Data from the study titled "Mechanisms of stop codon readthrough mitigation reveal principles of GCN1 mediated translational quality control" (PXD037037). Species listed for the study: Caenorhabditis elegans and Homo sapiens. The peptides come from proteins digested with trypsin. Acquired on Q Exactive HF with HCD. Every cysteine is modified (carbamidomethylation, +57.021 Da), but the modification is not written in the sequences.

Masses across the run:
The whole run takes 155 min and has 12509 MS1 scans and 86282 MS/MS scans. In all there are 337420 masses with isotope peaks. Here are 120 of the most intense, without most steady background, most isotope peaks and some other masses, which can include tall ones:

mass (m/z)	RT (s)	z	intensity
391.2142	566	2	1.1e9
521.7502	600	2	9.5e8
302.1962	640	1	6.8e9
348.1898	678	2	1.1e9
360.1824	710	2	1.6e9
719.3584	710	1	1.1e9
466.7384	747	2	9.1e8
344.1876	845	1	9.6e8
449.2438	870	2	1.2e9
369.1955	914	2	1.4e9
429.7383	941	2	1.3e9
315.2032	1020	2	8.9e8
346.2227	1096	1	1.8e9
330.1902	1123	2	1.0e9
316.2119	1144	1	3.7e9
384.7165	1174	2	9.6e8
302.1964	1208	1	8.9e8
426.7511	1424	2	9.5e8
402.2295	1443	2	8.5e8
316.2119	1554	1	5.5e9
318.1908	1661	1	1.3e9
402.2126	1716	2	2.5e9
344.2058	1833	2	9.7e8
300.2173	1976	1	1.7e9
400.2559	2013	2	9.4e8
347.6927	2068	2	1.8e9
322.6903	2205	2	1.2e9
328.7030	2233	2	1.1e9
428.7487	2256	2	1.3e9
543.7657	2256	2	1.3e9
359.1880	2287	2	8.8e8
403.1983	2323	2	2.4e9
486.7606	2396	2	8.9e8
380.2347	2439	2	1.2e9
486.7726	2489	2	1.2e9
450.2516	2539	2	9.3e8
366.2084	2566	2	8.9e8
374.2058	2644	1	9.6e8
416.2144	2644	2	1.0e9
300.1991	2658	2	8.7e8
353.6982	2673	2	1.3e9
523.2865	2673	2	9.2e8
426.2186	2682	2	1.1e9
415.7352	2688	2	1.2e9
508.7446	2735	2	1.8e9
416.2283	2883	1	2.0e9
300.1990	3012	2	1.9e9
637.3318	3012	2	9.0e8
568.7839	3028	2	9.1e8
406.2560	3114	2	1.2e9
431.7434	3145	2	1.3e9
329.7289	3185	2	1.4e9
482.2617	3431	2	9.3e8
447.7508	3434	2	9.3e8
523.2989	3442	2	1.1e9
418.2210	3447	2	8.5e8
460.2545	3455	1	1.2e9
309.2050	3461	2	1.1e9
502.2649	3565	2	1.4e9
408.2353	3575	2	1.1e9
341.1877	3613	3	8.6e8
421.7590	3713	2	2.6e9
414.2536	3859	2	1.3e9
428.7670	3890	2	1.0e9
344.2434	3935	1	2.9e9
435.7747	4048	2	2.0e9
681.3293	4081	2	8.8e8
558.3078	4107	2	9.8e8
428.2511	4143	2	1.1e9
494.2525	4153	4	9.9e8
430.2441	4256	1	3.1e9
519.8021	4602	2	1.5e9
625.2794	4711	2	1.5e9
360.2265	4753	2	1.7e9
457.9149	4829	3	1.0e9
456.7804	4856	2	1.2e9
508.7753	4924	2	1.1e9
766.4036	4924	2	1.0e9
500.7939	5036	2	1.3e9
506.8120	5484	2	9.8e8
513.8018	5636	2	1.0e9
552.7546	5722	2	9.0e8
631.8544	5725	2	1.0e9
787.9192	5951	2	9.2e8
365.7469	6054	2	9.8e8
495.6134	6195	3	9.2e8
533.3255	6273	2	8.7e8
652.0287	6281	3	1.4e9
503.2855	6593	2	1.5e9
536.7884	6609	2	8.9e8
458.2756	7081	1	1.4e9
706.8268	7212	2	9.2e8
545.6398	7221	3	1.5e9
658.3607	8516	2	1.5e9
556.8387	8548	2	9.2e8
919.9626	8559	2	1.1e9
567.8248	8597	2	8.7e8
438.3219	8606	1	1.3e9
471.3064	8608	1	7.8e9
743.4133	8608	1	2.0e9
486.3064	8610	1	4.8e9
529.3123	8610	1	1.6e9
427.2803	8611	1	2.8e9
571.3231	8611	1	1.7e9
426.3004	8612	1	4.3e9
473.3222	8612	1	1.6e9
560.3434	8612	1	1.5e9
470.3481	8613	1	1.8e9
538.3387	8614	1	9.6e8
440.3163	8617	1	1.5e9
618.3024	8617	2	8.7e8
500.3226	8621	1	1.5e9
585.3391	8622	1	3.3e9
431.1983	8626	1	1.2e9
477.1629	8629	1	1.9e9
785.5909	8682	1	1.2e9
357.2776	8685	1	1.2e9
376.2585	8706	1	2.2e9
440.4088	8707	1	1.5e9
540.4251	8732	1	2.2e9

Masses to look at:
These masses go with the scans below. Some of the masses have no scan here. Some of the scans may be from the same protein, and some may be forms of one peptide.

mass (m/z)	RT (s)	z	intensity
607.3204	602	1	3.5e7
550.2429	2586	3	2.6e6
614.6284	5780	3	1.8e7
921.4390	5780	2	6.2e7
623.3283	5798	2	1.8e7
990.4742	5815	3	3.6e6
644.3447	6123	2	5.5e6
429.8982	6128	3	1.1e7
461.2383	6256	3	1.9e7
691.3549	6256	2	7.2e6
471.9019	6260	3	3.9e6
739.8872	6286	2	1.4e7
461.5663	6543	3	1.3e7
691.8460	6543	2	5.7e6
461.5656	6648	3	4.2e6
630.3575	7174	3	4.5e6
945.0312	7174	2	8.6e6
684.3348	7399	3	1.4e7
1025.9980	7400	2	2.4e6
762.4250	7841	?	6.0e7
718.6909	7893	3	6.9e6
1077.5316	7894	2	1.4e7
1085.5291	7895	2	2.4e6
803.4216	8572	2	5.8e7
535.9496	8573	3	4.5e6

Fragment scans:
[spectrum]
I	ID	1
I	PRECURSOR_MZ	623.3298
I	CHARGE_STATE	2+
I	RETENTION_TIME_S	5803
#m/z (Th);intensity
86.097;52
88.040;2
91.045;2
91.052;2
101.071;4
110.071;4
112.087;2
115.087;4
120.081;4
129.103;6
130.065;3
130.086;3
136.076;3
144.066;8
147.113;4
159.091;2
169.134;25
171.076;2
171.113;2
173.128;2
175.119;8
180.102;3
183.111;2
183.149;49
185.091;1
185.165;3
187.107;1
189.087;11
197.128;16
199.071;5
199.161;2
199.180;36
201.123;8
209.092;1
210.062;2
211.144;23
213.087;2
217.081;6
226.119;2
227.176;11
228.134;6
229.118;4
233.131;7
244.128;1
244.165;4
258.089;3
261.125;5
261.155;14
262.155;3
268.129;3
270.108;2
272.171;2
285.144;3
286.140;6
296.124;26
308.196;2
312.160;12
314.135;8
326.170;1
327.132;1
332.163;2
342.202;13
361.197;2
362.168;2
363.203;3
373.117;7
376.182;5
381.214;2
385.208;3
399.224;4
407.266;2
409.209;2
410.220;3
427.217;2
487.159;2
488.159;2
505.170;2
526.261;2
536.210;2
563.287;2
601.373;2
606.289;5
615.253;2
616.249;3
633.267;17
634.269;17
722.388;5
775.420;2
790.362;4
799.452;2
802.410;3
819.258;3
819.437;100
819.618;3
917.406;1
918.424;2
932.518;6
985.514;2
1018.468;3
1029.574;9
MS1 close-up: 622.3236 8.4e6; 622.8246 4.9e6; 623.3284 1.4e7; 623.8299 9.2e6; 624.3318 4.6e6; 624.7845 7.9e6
Explained peaks: 175.119 (y1), 262.155 (y2), 363.203 (y3), 526.261 (y4), 312.160 (y5²⁺), 722.388 (y6), 819.437 (y7), 410.220 (y7²⁺), 932.518 (y8), 1029.574 (y9), 217.081 (b2), 314.135 (b3), 427.217 (b4), 606.289 (y5-NH3), 802.410 (y7-NH3), 199.071 (b2-H2O), 296.124 (b3-H2O), 409.209 (b4-H2O), 88.040 (a1), 189.087 (a2), 286.140 (a3), 399.224 (a4), 169.134 (int(PV-CO)), 183.149 (int(PL-CO)), 197.128 (int(PV)), 211.144 (int(PL)), 233.131 (int(PY-CO)), 261.125 (int(PY)), 308.196 (int(PLP)), 362.168 (int(PYT)), 407.266 (int(PLPV)), 86.097 (immonium L/I), 112.087 (immonium R-NH3), 136.076 (immonium Y)
Match: DTPLPVPYTSR
Confidence: secure, 99%
Source protein: Galectin (lec-4, Q18625)

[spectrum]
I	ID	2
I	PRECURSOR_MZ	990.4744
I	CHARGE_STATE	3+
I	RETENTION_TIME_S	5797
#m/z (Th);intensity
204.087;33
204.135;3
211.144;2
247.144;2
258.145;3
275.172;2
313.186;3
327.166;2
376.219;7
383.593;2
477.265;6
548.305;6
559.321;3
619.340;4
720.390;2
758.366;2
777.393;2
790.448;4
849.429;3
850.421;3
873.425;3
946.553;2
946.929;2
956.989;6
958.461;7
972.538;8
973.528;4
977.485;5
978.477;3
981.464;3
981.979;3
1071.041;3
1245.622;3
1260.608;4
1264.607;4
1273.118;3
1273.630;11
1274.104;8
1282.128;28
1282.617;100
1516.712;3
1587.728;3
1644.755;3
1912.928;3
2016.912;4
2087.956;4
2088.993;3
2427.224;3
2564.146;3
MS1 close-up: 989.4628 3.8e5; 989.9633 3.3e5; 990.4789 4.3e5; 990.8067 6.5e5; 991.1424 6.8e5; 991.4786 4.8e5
Explained peaks: none
Match: no reliable match

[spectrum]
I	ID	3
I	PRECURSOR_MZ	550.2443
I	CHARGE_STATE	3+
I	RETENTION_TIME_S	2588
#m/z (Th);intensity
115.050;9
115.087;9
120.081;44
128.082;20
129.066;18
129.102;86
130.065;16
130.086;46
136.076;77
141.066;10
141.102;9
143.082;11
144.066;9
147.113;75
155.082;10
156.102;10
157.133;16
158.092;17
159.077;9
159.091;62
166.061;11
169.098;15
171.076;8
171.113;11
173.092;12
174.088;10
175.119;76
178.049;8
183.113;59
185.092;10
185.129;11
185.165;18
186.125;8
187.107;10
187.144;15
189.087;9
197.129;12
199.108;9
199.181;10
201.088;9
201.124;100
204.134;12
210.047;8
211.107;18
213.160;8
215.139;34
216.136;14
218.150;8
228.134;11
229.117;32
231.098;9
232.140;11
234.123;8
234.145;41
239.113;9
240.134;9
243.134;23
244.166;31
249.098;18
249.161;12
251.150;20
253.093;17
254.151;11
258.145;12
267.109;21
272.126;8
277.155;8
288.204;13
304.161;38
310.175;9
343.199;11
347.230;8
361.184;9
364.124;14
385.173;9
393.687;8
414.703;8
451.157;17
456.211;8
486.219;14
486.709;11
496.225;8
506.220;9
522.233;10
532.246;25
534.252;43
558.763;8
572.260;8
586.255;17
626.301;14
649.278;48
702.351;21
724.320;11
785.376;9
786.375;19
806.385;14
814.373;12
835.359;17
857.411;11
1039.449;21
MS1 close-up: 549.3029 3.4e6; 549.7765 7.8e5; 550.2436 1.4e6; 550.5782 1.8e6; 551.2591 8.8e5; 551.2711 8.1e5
Explained peaks: 175.119 (y1), 304.161 (y2), 534.252 (y4), 649.278 (y5), 835.359 (y6), 1039.449 (y8), 724.320 (y11²⁺), 158.092 (y1-NH3), 174.088 (a2), 496.225 (int(SHRN[+0.9840])), 120.081 (immonium F), 159.091 (immonium W)
Match: NSHRN[+0.9840]GFWDTEER
Confidence: uncertain, 60%
Next best: NSHR[+0.9840]NGFWDTEER (outside chance, 25%)
Source protein: Galectin (lec-4, Q18625)

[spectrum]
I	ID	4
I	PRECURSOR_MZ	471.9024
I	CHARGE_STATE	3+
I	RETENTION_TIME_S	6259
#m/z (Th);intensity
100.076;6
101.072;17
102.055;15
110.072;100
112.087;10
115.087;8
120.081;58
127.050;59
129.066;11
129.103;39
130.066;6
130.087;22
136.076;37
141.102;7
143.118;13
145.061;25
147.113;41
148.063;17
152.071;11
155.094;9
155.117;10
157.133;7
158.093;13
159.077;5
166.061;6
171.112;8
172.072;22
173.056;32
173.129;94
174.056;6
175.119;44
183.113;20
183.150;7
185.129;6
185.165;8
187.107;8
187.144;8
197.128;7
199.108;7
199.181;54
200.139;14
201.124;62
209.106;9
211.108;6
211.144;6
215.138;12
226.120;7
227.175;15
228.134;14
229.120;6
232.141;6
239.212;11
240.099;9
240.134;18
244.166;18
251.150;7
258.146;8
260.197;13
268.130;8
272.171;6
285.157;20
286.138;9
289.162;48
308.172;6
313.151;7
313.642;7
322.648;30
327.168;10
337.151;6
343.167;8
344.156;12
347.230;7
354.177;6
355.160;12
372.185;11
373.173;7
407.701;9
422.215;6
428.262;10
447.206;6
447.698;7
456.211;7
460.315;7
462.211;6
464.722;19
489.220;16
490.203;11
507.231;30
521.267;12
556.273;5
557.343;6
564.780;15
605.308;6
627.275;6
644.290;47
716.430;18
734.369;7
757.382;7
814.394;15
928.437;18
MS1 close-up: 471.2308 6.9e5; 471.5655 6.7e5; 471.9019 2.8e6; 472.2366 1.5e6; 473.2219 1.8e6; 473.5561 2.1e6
Explained peaks: 175.119 (y1), 232.141 (y2), 289.162 (y3), 507.231 (y4), 644.290 (y5), 322.648 (y5²⁺), 814.394 (y7), 407.701 (y7²⁺), 928.437 (y8), 464.722 (y8²⁺), 521.267 (y9²⁺), 564.780 (y10²⁺), 173.056 (b2), 286.138 (b3), 373.173 (b4), 158.093 (y1-NH3), 489.220 (y4-H2O), 490.203 (y4-NH3), 456.211 (y8-NH3²⁺), 556.273 (y10-NH3²⁺), 268.130 (b3-H2O), 355.160 (b4-H2O), 145.061 (a2), 258.146 (a3), 285.157 (int(LNG)), 308.172 (int(GIH)), 372.185 (int(SLNG)), 422.215 (int(NGIH)), 110.072 (immonium H), 112.087 (immonium R-NH3)
Match: GDLSLNGIHW[+31.9898]GGR
Confidence: probable, 90%
Source protein: Galectin (lec-4, Q18625)

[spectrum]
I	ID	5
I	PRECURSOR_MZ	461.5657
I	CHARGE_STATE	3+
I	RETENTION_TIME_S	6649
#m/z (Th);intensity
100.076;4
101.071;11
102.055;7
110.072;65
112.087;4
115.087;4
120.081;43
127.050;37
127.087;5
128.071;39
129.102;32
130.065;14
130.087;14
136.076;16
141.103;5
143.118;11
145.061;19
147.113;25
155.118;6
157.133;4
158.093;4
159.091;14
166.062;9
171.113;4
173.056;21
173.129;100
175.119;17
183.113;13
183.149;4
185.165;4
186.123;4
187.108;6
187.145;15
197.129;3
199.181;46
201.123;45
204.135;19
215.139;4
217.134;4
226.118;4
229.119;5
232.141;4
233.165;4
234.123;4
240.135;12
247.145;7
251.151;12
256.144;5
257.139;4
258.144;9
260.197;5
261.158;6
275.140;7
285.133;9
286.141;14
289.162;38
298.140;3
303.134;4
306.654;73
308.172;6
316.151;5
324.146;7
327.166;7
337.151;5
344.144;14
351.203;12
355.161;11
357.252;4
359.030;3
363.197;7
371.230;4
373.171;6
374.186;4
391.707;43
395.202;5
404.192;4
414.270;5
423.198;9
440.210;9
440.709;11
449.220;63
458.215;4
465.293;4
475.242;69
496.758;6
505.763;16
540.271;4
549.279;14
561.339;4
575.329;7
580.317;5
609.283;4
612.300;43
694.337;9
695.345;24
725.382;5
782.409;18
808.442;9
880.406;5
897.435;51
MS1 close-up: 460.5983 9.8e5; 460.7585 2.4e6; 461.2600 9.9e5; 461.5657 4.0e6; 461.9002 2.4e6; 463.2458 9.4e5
Relative to scan 4, the neutral mass is about 31.01 Da lighter. Recurring here: that scan's b2, b3, b4, y1, y2 and y3. Moved by the same mass, divided by the ion's charge: that scan's y8 to 897.435, y8²⁺ to 449.220, y9²⁺ to 505.763, y10²⁺ to 549.279.
Explained peaks: 175.119 (y1), 232.141 (y2), 289.162 (y3), 475.242 (y4), 612.300 (y5), 306.654 (y5²⁺), 725.382 (y6), 363.197 (y6²⁺), 782.409 (y7), 391.707 (y7²⁺), 897.435 (y8), 449.220 (y8²⁺), 505.763 (y9²⁺), 549.279 (y10²⁺), 173.056 (b2), 286.141 (b3), 373.171 (b4), 158.093 (y1-NH3), 458.215 (y4-NH3), 298.140 (y5-NH3²⁺), 880.406 (y8-NH3), 440.709 (y8-NH3²⁺), 540.271 (y10-H2O²⁺), 355.161 (b4-H2O), 145.061 (a2), 258.144 (a3), 143.118 (int(GI-CO)), 171.113 (int(GI)), 173.129 (int(LS-CO)), 183.113 (int(LS-H2O)), 201.123 (int(LS)), 229.119 (int(DL)), 251.151 (int(IH)), 308.172 (int(GIH)), 316.151 (int(DLS)), 324.146 (int(HW)), 423.198 (int(N[+0.9840]GIH)), 110.072 (immonium H), 112.087 (immonium R-NH3), 159.091 (immonium W)
Match: GDLSLN[+0.9840]GIHWGGR
Confidence: secure, 99%
Source protein: Galectin (lec-4, Q18625)

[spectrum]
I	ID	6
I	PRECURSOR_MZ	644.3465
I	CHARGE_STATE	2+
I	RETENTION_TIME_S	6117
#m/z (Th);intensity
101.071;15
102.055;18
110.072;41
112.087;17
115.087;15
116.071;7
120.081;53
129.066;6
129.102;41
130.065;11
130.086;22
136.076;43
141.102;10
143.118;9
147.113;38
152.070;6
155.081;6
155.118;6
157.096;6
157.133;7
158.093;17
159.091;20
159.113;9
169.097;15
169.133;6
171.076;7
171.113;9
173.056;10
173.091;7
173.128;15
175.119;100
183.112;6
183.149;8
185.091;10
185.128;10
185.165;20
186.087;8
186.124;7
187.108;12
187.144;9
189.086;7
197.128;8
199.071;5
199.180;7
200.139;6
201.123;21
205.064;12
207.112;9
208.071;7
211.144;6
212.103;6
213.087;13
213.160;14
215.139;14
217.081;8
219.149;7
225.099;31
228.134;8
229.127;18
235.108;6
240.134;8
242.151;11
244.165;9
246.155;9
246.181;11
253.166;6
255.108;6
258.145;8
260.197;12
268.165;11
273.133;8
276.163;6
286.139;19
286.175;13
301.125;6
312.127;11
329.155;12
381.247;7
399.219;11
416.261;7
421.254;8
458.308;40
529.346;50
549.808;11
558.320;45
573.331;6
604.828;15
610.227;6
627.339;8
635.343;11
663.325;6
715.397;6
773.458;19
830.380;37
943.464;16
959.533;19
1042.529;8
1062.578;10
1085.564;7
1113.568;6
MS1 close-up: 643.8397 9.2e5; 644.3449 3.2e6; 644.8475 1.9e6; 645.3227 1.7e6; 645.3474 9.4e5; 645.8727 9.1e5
Explained peaks: 175.119 (y1), 246.155 (y2), 458.308 (y4), 573.331 (y5), 773.458 (y7), 959.533 (y8), 558.320 (y9²⁺), 173.056 (b2), 329.155 (b3), 830.380 (b7), 943.464 (b8), 1042.529 (b9), 1113.568 (b10), 158.093 (y1-NH3), 229.127 (y2-NH3), 549.808 (y9-NH3²⁺), 312.127 (b3-NH3), 635.343 (prec-H2O²⁺), 112.087 (immonium R-NH3), 159.091 (immonium W)
Match: GDRWSLDLVAR
Confidence: secure, 99%
Source protein: Galectin (lec-4, Q18625)

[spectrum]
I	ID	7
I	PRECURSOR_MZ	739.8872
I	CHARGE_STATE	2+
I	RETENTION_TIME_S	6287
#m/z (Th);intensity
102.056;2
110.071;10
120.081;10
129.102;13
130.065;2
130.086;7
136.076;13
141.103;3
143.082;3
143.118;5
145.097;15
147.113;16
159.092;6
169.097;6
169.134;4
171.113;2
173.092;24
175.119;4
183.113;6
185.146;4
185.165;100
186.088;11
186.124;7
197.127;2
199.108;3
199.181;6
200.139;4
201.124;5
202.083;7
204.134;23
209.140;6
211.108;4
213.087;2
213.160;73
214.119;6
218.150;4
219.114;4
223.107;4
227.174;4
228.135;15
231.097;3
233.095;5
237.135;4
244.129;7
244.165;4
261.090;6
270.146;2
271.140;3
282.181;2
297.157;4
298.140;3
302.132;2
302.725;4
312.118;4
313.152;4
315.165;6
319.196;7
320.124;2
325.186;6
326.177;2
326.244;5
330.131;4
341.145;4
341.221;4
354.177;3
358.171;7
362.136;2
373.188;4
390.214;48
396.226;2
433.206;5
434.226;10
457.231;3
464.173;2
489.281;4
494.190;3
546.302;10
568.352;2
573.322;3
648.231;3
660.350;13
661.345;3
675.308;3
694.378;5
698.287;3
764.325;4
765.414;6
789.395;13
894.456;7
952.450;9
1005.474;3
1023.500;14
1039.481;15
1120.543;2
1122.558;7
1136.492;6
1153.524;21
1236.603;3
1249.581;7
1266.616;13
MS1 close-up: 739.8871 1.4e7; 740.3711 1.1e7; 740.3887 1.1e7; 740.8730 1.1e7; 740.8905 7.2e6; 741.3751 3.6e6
Explained peaks: 147.113 (y1), 204.134 (y2), 390.214 (y3), 489.281 (y4), 546.302 (y5), 660.350 (y6), 789.395 (y7), 952.450 (y8), 1039.481 (y9), 1153.524 (y10), 1266.616 (y11), 213.160 (b2), 326.244 (b3), 129.102 (y1-H2O), 130.086 (y1-NH3), 186.124 (y2-H2O), 373.188 (y3-NH3), 1136.492 (y10-NH3), 1249.581 (y11-NH3), 185.165 (a2), 199.181 (int(IL-CO)), 200.139 (int(LN-CO)), 202.083 (int(NS)), 227.174 (int(IL)), 228.135 (int(LN)), 271.140 (int(NGV)), 297.157 (int(LNS-H2O)), 315.165 (int(LNS)), 494.190 (int(NSYE)), 102.056 (immonium E), 136.076 (immonium Y), 159.092 (immonium W)
Match: VILNSYENGVWGK
Confidence: secure, 99%
Source protein: Galectin (lec-4, Q18625)
Probably mixed in: TAANVEEAFIDTAK (2+, m/z 740.37): 173.092 (b2), 218.150 (y2), 244.129 (b3), 319.196 (y3), 358.171 (b4), 434.226 (y4), 694.378 (y6), 765.414 (y7), 894.456 (y8), 1023.500 (y9), 1236.603 (y11)

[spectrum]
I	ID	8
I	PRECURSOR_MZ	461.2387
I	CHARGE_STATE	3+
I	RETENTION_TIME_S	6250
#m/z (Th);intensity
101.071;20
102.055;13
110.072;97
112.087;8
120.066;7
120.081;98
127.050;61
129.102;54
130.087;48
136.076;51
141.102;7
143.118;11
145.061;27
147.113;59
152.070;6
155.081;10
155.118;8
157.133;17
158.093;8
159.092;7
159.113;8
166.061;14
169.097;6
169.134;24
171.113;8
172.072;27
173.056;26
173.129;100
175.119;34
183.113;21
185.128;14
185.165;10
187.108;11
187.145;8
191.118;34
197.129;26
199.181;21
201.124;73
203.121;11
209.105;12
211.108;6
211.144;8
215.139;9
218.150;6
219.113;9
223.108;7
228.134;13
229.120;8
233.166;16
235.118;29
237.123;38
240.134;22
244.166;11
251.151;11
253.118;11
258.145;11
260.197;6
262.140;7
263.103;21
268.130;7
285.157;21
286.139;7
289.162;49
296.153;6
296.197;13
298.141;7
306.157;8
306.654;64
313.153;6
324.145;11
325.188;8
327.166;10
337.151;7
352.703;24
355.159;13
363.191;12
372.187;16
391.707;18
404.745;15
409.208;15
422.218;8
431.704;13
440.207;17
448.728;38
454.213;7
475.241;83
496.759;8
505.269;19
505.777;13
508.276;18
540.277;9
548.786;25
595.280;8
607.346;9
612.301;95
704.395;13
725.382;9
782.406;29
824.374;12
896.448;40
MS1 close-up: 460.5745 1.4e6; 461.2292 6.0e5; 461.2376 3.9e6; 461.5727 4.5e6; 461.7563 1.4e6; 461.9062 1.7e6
Relative to scan 5, the neutral mass is about 0.98 Da lighter. Recurring here: that scan's y1, y3, y4, y5, y5²⁺, y6, y7 and y7²⁺. Shifted by that mass, divided by the ion's charge: that scan's y8 to 896.448, y8²⁺ to 448.728, y9²⁺ to 505.269, y10²⁺ to 548.786.
Explained peaks: 175.119 (y1), 289.162 (y3), 475.241 (y4), 612.301 (y5), 306.654 (y5²⁺), 725.382 (y6), 782.406 (y7), 391.707 (y7²⁺), 896.448 (y8), 448.728 (y8²⁺), 505.269 (y9²⁺), 548.786 (y10²⁺), 173.056 (b2), 286.139 (b3), 158.093 (y1-NH3), 298.141 (y5-NH3²⁺), 496.759 (y9-NH3²⁺), 540.277 (y10-NH3²⁺), 268.130 (b3-H2O), 355.159 (b4-H2O), 145.061 (a2), 258.145 (a3), 285.157 (int(LNG)), 372.187 (int(SLNG)), 422.218 (int(NGIH)), 110.072 (immonium H), 112.087 (immonium R-NH3), 159.092 (immonium W)
Match: GDLSLNGIHWGGR
Confidence: secure, 99%
Source protein: Galectin (lec-4, Q18625)

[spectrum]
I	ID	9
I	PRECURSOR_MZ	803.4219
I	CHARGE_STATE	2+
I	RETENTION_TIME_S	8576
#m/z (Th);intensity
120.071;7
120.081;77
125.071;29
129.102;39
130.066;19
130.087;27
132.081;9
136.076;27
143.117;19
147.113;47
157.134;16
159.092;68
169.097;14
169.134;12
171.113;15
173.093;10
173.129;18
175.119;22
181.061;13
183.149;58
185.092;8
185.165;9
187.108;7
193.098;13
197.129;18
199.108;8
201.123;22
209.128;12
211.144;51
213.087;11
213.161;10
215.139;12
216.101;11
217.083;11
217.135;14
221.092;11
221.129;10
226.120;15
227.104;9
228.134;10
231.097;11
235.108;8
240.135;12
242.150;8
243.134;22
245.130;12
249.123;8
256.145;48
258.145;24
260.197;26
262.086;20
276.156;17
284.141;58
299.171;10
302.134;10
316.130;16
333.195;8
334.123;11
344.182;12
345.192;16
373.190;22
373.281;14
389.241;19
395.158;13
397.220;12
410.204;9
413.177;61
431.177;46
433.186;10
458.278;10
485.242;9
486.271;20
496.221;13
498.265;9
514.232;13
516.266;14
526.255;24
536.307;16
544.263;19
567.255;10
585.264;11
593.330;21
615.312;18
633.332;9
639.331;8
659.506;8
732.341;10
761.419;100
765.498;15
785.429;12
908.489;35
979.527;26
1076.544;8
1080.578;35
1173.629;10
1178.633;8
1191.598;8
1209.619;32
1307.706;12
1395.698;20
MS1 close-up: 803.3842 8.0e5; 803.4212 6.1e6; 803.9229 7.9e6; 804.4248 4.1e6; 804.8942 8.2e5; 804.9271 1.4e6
Explained peaks: 147.113 (y1), 276.156 (y2), 389.241 (y3), 536.307 (y4), 593.330 (y5), 761.419 (y7), 908.489 (y8), 979.527 (y9), 1080.578 (y10), 1209.619 (y11), 1395.698 (y12), 211.144 (b2), 397.220 (b3), 129.102 (y1-H2O), 130.087 (y1-NH3), 258.145 (y2-H2O), 1191.598 (y11-H2O), 183.149 (a2), 226.120 (int(PAG)), 302.134 (int(ETA)), 373.190 (int(FPAG)), 486.271 (int(PAGFL)), 514.232 (int(PWET)), 585.264 (int(PWETA)), 615.312 (int(PAGFLE)), 732.341 (int(PWETAF)), 120.081 (immonium F), 159.092 (immonium W)
Match: LPWETAFPAGFLEK
Confidence: secure, 99%
Source protein: Galectin (lec-4, Q18625)

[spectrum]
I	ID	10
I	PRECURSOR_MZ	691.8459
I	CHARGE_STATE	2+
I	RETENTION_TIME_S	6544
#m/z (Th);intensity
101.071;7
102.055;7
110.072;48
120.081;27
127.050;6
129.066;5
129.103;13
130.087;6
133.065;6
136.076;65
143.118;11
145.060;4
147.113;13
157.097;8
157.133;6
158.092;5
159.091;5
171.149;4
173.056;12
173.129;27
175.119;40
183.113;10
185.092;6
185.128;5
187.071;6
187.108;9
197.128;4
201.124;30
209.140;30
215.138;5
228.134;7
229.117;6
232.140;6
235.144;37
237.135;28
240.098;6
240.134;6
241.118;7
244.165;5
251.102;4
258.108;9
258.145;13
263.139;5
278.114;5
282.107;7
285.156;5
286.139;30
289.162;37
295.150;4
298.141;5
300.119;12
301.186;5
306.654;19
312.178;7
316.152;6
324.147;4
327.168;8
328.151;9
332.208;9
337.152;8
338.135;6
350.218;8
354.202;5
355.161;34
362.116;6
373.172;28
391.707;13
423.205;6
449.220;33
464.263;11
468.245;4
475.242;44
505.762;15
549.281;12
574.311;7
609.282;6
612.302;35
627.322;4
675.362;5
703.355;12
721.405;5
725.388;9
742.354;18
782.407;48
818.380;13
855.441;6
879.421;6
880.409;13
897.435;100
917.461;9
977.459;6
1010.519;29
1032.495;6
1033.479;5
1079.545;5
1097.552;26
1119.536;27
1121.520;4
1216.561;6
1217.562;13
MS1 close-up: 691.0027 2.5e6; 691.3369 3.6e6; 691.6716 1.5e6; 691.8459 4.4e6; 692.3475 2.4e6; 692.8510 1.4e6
The same neutral mass as scan 5, in a different charge state, but 2 min earlier. Recurring here: scan 5's y5, y6, y7, y7²⁺, y8, y8²⁺, y9²⁺ and y10²⁺.
Explained peaks: 175.119 (y1), 232.140 (y2), 289.162 (y3), 475.242 (y4), 612.302 (y5), 725.388 (y6), 782.407 (y7), 391.707 (y7²⁺), 897.435 (y8), 449.220 (y8²⁺), 1010.519 (y9), 505.762 (y9²⁺), 1097.552 (y10), 549.281 (y10²⁺), 173.056 (b2), 286.139 (b3), 373.172 (b4), 158.092 (y1-NH3), 880.409 (y8-NH3), 1079.545 (y10-H2O), 355.161 (b4-H2O), 468.245 (b5-H2O), 145.060 (a2), 258.145 (a3), 173.129 (int(LS-CO)), 183.113 (int(LS-H2O)), 201.124 (int(LS)), 229.117 (int(DL)), 298.141 (int(DLS-H2O)), 316.152 (int(DLS)), 324.147 (int(HW)), 110.072 (immonium H), 159.091 (immonium W)
Match: GDLSLN[+0.9840]GIHWGGR
Confidence: secure, 99%
Source protein: Galectin (lec-4, Q18625)

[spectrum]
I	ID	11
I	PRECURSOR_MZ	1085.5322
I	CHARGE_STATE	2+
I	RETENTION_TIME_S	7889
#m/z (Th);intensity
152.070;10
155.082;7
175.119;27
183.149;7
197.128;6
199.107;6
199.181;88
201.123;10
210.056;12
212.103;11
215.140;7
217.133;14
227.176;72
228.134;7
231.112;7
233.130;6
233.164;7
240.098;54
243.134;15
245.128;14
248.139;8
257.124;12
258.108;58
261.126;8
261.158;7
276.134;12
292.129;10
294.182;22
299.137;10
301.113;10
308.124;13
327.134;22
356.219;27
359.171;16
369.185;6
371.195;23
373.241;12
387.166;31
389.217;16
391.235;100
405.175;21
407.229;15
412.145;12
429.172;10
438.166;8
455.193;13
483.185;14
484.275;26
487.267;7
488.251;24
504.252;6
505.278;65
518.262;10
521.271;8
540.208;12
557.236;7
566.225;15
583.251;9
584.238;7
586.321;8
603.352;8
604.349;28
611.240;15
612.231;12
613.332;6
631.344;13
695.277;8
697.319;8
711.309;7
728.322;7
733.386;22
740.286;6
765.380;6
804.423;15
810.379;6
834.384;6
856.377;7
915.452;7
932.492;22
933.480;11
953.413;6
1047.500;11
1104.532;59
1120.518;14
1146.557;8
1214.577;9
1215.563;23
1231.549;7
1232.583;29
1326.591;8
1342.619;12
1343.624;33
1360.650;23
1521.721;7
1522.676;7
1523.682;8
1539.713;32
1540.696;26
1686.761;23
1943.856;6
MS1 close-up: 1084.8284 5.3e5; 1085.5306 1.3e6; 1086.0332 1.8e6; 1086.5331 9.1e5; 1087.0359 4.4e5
Explained peaks: none
Match: no peptide assigned

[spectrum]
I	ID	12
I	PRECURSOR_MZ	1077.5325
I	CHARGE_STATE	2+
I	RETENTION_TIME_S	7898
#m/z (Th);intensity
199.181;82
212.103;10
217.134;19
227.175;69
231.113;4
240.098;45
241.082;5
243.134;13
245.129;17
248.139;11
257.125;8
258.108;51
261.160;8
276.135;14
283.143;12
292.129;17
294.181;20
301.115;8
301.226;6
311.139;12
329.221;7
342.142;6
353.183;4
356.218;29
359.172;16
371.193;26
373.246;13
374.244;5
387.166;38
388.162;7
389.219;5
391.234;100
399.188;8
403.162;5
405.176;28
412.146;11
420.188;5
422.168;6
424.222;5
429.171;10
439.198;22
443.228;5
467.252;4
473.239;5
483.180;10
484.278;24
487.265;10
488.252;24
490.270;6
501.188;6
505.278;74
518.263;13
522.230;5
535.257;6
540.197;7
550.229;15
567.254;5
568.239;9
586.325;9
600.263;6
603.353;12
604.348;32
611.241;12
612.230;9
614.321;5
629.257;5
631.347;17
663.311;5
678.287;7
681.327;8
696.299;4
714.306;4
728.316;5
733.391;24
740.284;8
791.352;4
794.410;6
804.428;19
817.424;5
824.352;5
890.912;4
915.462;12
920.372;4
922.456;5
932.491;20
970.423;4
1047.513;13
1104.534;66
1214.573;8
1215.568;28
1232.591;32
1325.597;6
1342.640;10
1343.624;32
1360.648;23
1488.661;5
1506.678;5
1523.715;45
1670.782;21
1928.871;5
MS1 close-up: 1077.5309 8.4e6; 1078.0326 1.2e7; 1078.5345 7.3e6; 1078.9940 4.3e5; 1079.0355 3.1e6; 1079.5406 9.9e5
Explained peaks: 294.181 (y2), 391.234 (y3), 505.278 (y4), 604.348 (y5), 733.391 (y6), 804.428 (y7), 932.491 (y8), 1047.513 (y9), 1104.534 (y10), 1232.591 (y11), 1360.648 (y12), 1523.715 (y13), 1670.782 (y14), 227.175 (b2), 356.218 (b3), 484.278 (b4), 631.347 (b5), 794.410 (b6), 487.265 (y4-H2O), 488.252 (y4-NH3), 915.462 (y8-NH3), 1214.573 (y11-H2O), 1215.568 (y11-NH3), 1342.640 (y12-H2O), 1343.624 (y12-NH3), 1506.678 (y13-NH3), 890.912 (y15-H2O²⁺), 467.252 (b4-NH3), 614.321 (b5-NH3), 199.181 (a2), 603.353 (a5), 212.103 (int(NP)), 217.134 (int(PF-CO)), 240.098 (int(EQ-H2O)), 243.134 (int(IE)), 245.129 (int(PF)), 248.139 (int(QF-CO)), 257.125 (int(QQ)), 258.108 (int(EQ)), 276.135 (int(QF)), 283.143 (int(FY-CO)), 292.129 (int(YQ)), 301.115 (int(QGD)), 311.139 (int(FY)), 353.183 (int(IEQ-H2O)), 359.172 (int(NPF)), 371.193 (int(IEQ)), 387.166 (int(EQF-H2O)), 405.176 (int(EQF)), 420.188 (int(YQQ)), 429.171 (int(QQGD)), 439.198 (int(QFY)), 518.263 (int(IEQF)), 567.254 (int(QFYQ)), 568.239 (int(EQFY))
Match: LIEQFYQQGDQAEVNPFK
Confidence: secure, 99%
Source protein: Vitellogenin-3 (vit-3, Q9N4J2)

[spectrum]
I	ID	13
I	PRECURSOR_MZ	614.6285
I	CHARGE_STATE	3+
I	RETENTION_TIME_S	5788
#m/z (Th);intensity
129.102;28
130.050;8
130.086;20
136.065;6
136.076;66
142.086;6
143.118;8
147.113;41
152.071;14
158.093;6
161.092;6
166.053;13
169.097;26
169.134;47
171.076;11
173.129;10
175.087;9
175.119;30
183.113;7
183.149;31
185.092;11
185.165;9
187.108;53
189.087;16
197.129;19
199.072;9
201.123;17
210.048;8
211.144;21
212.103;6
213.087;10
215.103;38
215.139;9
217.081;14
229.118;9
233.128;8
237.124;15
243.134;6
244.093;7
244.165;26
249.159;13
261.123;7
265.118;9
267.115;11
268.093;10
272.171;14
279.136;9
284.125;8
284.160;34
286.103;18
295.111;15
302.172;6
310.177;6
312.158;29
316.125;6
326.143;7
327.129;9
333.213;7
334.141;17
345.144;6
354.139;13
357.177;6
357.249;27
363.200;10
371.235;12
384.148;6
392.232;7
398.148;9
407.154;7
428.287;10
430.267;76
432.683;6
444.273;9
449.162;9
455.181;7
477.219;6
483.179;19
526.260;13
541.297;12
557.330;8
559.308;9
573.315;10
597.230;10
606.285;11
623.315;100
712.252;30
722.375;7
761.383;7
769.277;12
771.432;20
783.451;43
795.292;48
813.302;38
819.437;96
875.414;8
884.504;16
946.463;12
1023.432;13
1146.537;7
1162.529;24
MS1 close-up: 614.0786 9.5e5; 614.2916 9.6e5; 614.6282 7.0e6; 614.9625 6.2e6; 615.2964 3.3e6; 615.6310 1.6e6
Against scan 1, this peptide measures about 596.22 Da heavier. Recurring here: that scan's y1, y3, y4, y5²⁺, y6 and y7. Shifted by that mass: that scan's b2 to 813.302 (b7 here), b4 to 1023.432 (b9 here).
Explained peaks: 175.119 (y1), 363.200 (y3), 526.260 (y4), 623.315 (y5), 312.158 (y5²⁺), 722.375 (y6), 819.437 (y7), 130.050 (b1), 217.081 (b2), 354.139 (b3), 483.179 (b4), 597.230 (b5), 712.252 (b6), 813.302 (b7), 407.154 (b7²⁺), 1023.432 (b9), 158.093 (y1-NH3), 606.285 (y5-NH3), 199.072 (b2-H2O), 795.292 (b7-H2O), 398.148 (b7-H2O²⁺), 189.087 (a2), 326.143 (a3), 136.076 (immonium Y)
Match: [+42.0106]-SSHENDTPLPVPYTSR
Confidence: secure, 99%
Source protein: Galectin (lec-4, Q18625)

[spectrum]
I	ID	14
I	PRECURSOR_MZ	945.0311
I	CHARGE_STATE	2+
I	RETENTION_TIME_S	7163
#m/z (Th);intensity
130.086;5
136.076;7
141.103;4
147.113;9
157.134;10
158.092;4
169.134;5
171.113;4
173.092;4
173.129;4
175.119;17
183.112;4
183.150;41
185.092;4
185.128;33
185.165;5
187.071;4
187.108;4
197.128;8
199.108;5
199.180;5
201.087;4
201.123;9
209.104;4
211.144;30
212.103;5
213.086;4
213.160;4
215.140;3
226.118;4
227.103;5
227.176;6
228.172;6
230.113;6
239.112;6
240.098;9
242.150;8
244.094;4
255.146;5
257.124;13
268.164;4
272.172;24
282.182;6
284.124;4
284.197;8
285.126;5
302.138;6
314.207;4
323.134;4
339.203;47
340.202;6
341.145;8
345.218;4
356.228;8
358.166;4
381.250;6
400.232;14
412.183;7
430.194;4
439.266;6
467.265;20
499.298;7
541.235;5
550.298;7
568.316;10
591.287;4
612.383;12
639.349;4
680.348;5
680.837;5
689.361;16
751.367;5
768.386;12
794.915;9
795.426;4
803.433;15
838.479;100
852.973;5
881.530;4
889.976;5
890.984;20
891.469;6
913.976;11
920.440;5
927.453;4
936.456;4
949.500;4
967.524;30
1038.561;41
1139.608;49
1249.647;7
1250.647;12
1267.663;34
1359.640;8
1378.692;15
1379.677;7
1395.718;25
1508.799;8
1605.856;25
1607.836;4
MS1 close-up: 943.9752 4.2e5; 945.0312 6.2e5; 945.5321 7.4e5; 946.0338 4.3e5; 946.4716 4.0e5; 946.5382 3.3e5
Explained peaks: 175.119 (y1), 272.172 (y2), 400.232 (y3), 499.298 (y4), 612.383 (y5), 838.479 (y7), 967.524 (y8), 1038.561 (y9), 1139.608 (y10), 1267.663 (y11), 1395.718 (y12), 1508.799 (y13), 1605.856 (y14), 803.433 (y14²⁺), 852.973 (y15²⁺), 185.128 (b2), 284.197 (b3), 381.250 (b4), 158.092 (y1-NH3), 255.146 (y2-NH3), 1249.647 (y11-H2O), 1250.647 (y11-NH3), 1378.692 (y12-NH3), 689.361 (y12-H2O²⁺), 794.915 (y14-NH3²⁺), 157.134 (a2), 169.134 (int(VP-CO)), 171.113 (int(AV)), 173.092 (int(TA)), 183.150 (int(PI-CO)), 185.165 (int(IV-CO)), 197.128 (int(VP)), 199.108 (int(EP-CO)), 201.087 (int(AE)), 211.144 (int(PI)), 212.103 (int(QT-H2O)), 213.160 (int(IV)), 226.118 (int(QP)), 227.103 (int(EP)), 230.113 (int(QT)), 242.150 (int(IQ)), 257.124 (int(QQ)), 268.164 (int(AVP)), 339.203 (int(PIQ)), 430.194 (int(QTAE)), 467.265 (int(PIQQ)), 639.349 (int(PIQQTA))
Match: LAVPIQQTAEPEIVQPR
Confidence: secure, 99%
Source protein: CUE domain-containing protein (tli-1, Q93565)

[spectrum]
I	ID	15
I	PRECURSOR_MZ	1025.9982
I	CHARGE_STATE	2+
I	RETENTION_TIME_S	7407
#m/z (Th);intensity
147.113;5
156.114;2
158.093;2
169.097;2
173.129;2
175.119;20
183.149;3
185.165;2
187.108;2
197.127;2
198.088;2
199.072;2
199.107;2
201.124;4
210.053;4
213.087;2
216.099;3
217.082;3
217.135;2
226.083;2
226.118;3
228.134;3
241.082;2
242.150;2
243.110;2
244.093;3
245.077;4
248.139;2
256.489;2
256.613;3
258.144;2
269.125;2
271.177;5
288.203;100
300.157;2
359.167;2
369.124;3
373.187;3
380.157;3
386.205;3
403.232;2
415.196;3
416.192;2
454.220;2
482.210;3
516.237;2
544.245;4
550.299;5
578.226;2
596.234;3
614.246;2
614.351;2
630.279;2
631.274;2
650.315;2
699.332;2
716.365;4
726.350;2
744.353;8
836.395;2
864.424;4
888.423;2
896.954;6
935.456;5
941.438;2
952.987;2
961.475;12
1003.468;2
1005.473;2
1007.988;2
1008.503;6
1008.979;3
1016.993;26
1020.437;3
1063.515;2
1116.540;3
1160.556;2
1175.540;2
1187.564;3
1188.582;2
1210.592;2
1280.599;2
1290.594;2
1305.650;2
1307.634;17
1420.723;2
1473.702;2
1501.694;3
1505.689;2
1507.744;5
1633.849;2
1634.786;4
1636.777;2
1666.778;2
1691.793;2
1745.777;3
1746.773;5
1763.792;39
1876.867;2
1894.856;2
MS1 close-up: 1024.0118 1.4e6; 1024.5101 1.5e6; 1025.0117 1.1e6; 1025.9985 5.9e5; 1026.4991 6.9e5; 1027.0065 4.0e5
Explained peaks: 175.119 (y1), 288.203 (y2), 403.232 (y3), 550.299 (y4), 864.424 (y7), 935.456 (y8), 1063.515 (y9), 1210.592 (y10), 1307.634 (y11), 1420.723 (y12), 1507.744 (y13), 1636.777 (y14), 896.954 (y15²⁺), 961.475 (y16²⁺), 415.196 (b3), 544.245 (b4), 631.274 (b5), 744.353 (b6), 1116.540 (b9), 1187.564 (b10), 1501.694 (b13), 1763.792 (b15), 1876.867 (b16), 158.093 (y1-NH3), 271.177 (y2-NH3), 386.205 (y3-NH3), 1290.594 (y11-NH3), 888.423 (y15-NH3²⁺), 241.082 (b2-H2O), 614.246 (b5-NH3), 726.350 (b6-H2O), 1745.777 (b15-H2O), 1746.773 (b15-NH3), 1473.702 (a13), 1016.993 (prec-H2O²⁺), 173.129 (int(SL-CO)), 199.072 (int(ES-H2O)), 201.124 (int(SL)), 217.082 (int(ES)), 373.187 (int(PFQ))
Match: EERESLPFQAGQEFDLR
Confidence: secure, 99%
Source protein: Galectin (lec-4, Q18625)

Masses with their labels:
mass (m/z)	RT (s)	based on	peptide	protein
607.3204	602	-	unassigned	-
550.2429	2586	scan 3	NSHRN[+0.9840]GFWDTEER (site uncertain)	lec-4
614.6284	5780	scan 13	[+42.0106]-SSHENDTPLPVPYTSR	lec-4
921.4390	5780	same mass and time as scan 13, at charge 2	[+42.0106]-SSHENDTPLPVPYTSR	lec-4
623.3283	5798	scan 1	DTPLPVPYTSR	lec-4
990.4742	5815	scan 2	unassigned	-
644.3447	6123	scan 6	GDRWSLDLVAR	lec-4
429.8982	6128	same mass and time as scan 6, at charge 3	GDRWSLDLVAR	lec-4
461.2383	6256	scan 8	GDLSLNGIHWGGR	lec-4
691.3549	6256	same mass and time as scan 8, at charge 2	GDLSLNGIHWGGR	lec-4
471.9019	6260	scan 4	GDLSLNGIHW[+31.9898]GGR	lec-4
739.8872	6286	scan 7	VILNSYENGVWGK	lec-4
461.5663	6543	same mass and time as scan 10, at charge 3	GDLSLN[+0.9840]GIHWGGR	lec-4
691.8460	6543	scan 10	GDLSLN[+0.9840]GIHWGGR	lec-4
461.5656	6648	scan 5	GDLSLN[+0.9840]GIHWGGR	lec-4
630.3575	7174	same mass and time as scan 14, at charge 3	LAVPIQQTAEPEIVQPR	tli-1
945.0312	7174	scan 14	LAVPIQQTAEPEIVQPR	tli-1
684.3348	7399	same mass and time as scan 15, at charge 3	EERESLPFQAGQEFDLR	lec-4
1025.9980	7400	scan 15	EERESLPFQAGQEFDLR	lec-4
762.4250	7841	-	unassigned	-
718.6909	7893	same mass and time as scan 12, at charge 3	LIEQFYQQGDQAEVNPFK	vit-3
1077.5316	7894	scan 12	LIEQFYQQGDQAEVNPFK	vit-3
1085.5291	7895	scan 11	unassigned	-
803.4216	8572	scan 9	LPWETAFPAGFLEK	lec-4
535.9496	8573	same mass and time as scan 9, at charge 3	LPWETAFPAGFLEK	lec-4

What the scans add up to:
- Scans 1, 3, 4, 5, 6, 7, 8, 9, 10, 13 and 15: 8 peptides of Galectin (lec-4, Q18625). These scans cover residues 2-17, 71-100, 136-148, 152-165, 177-187 and 207-219 of its 283 residues.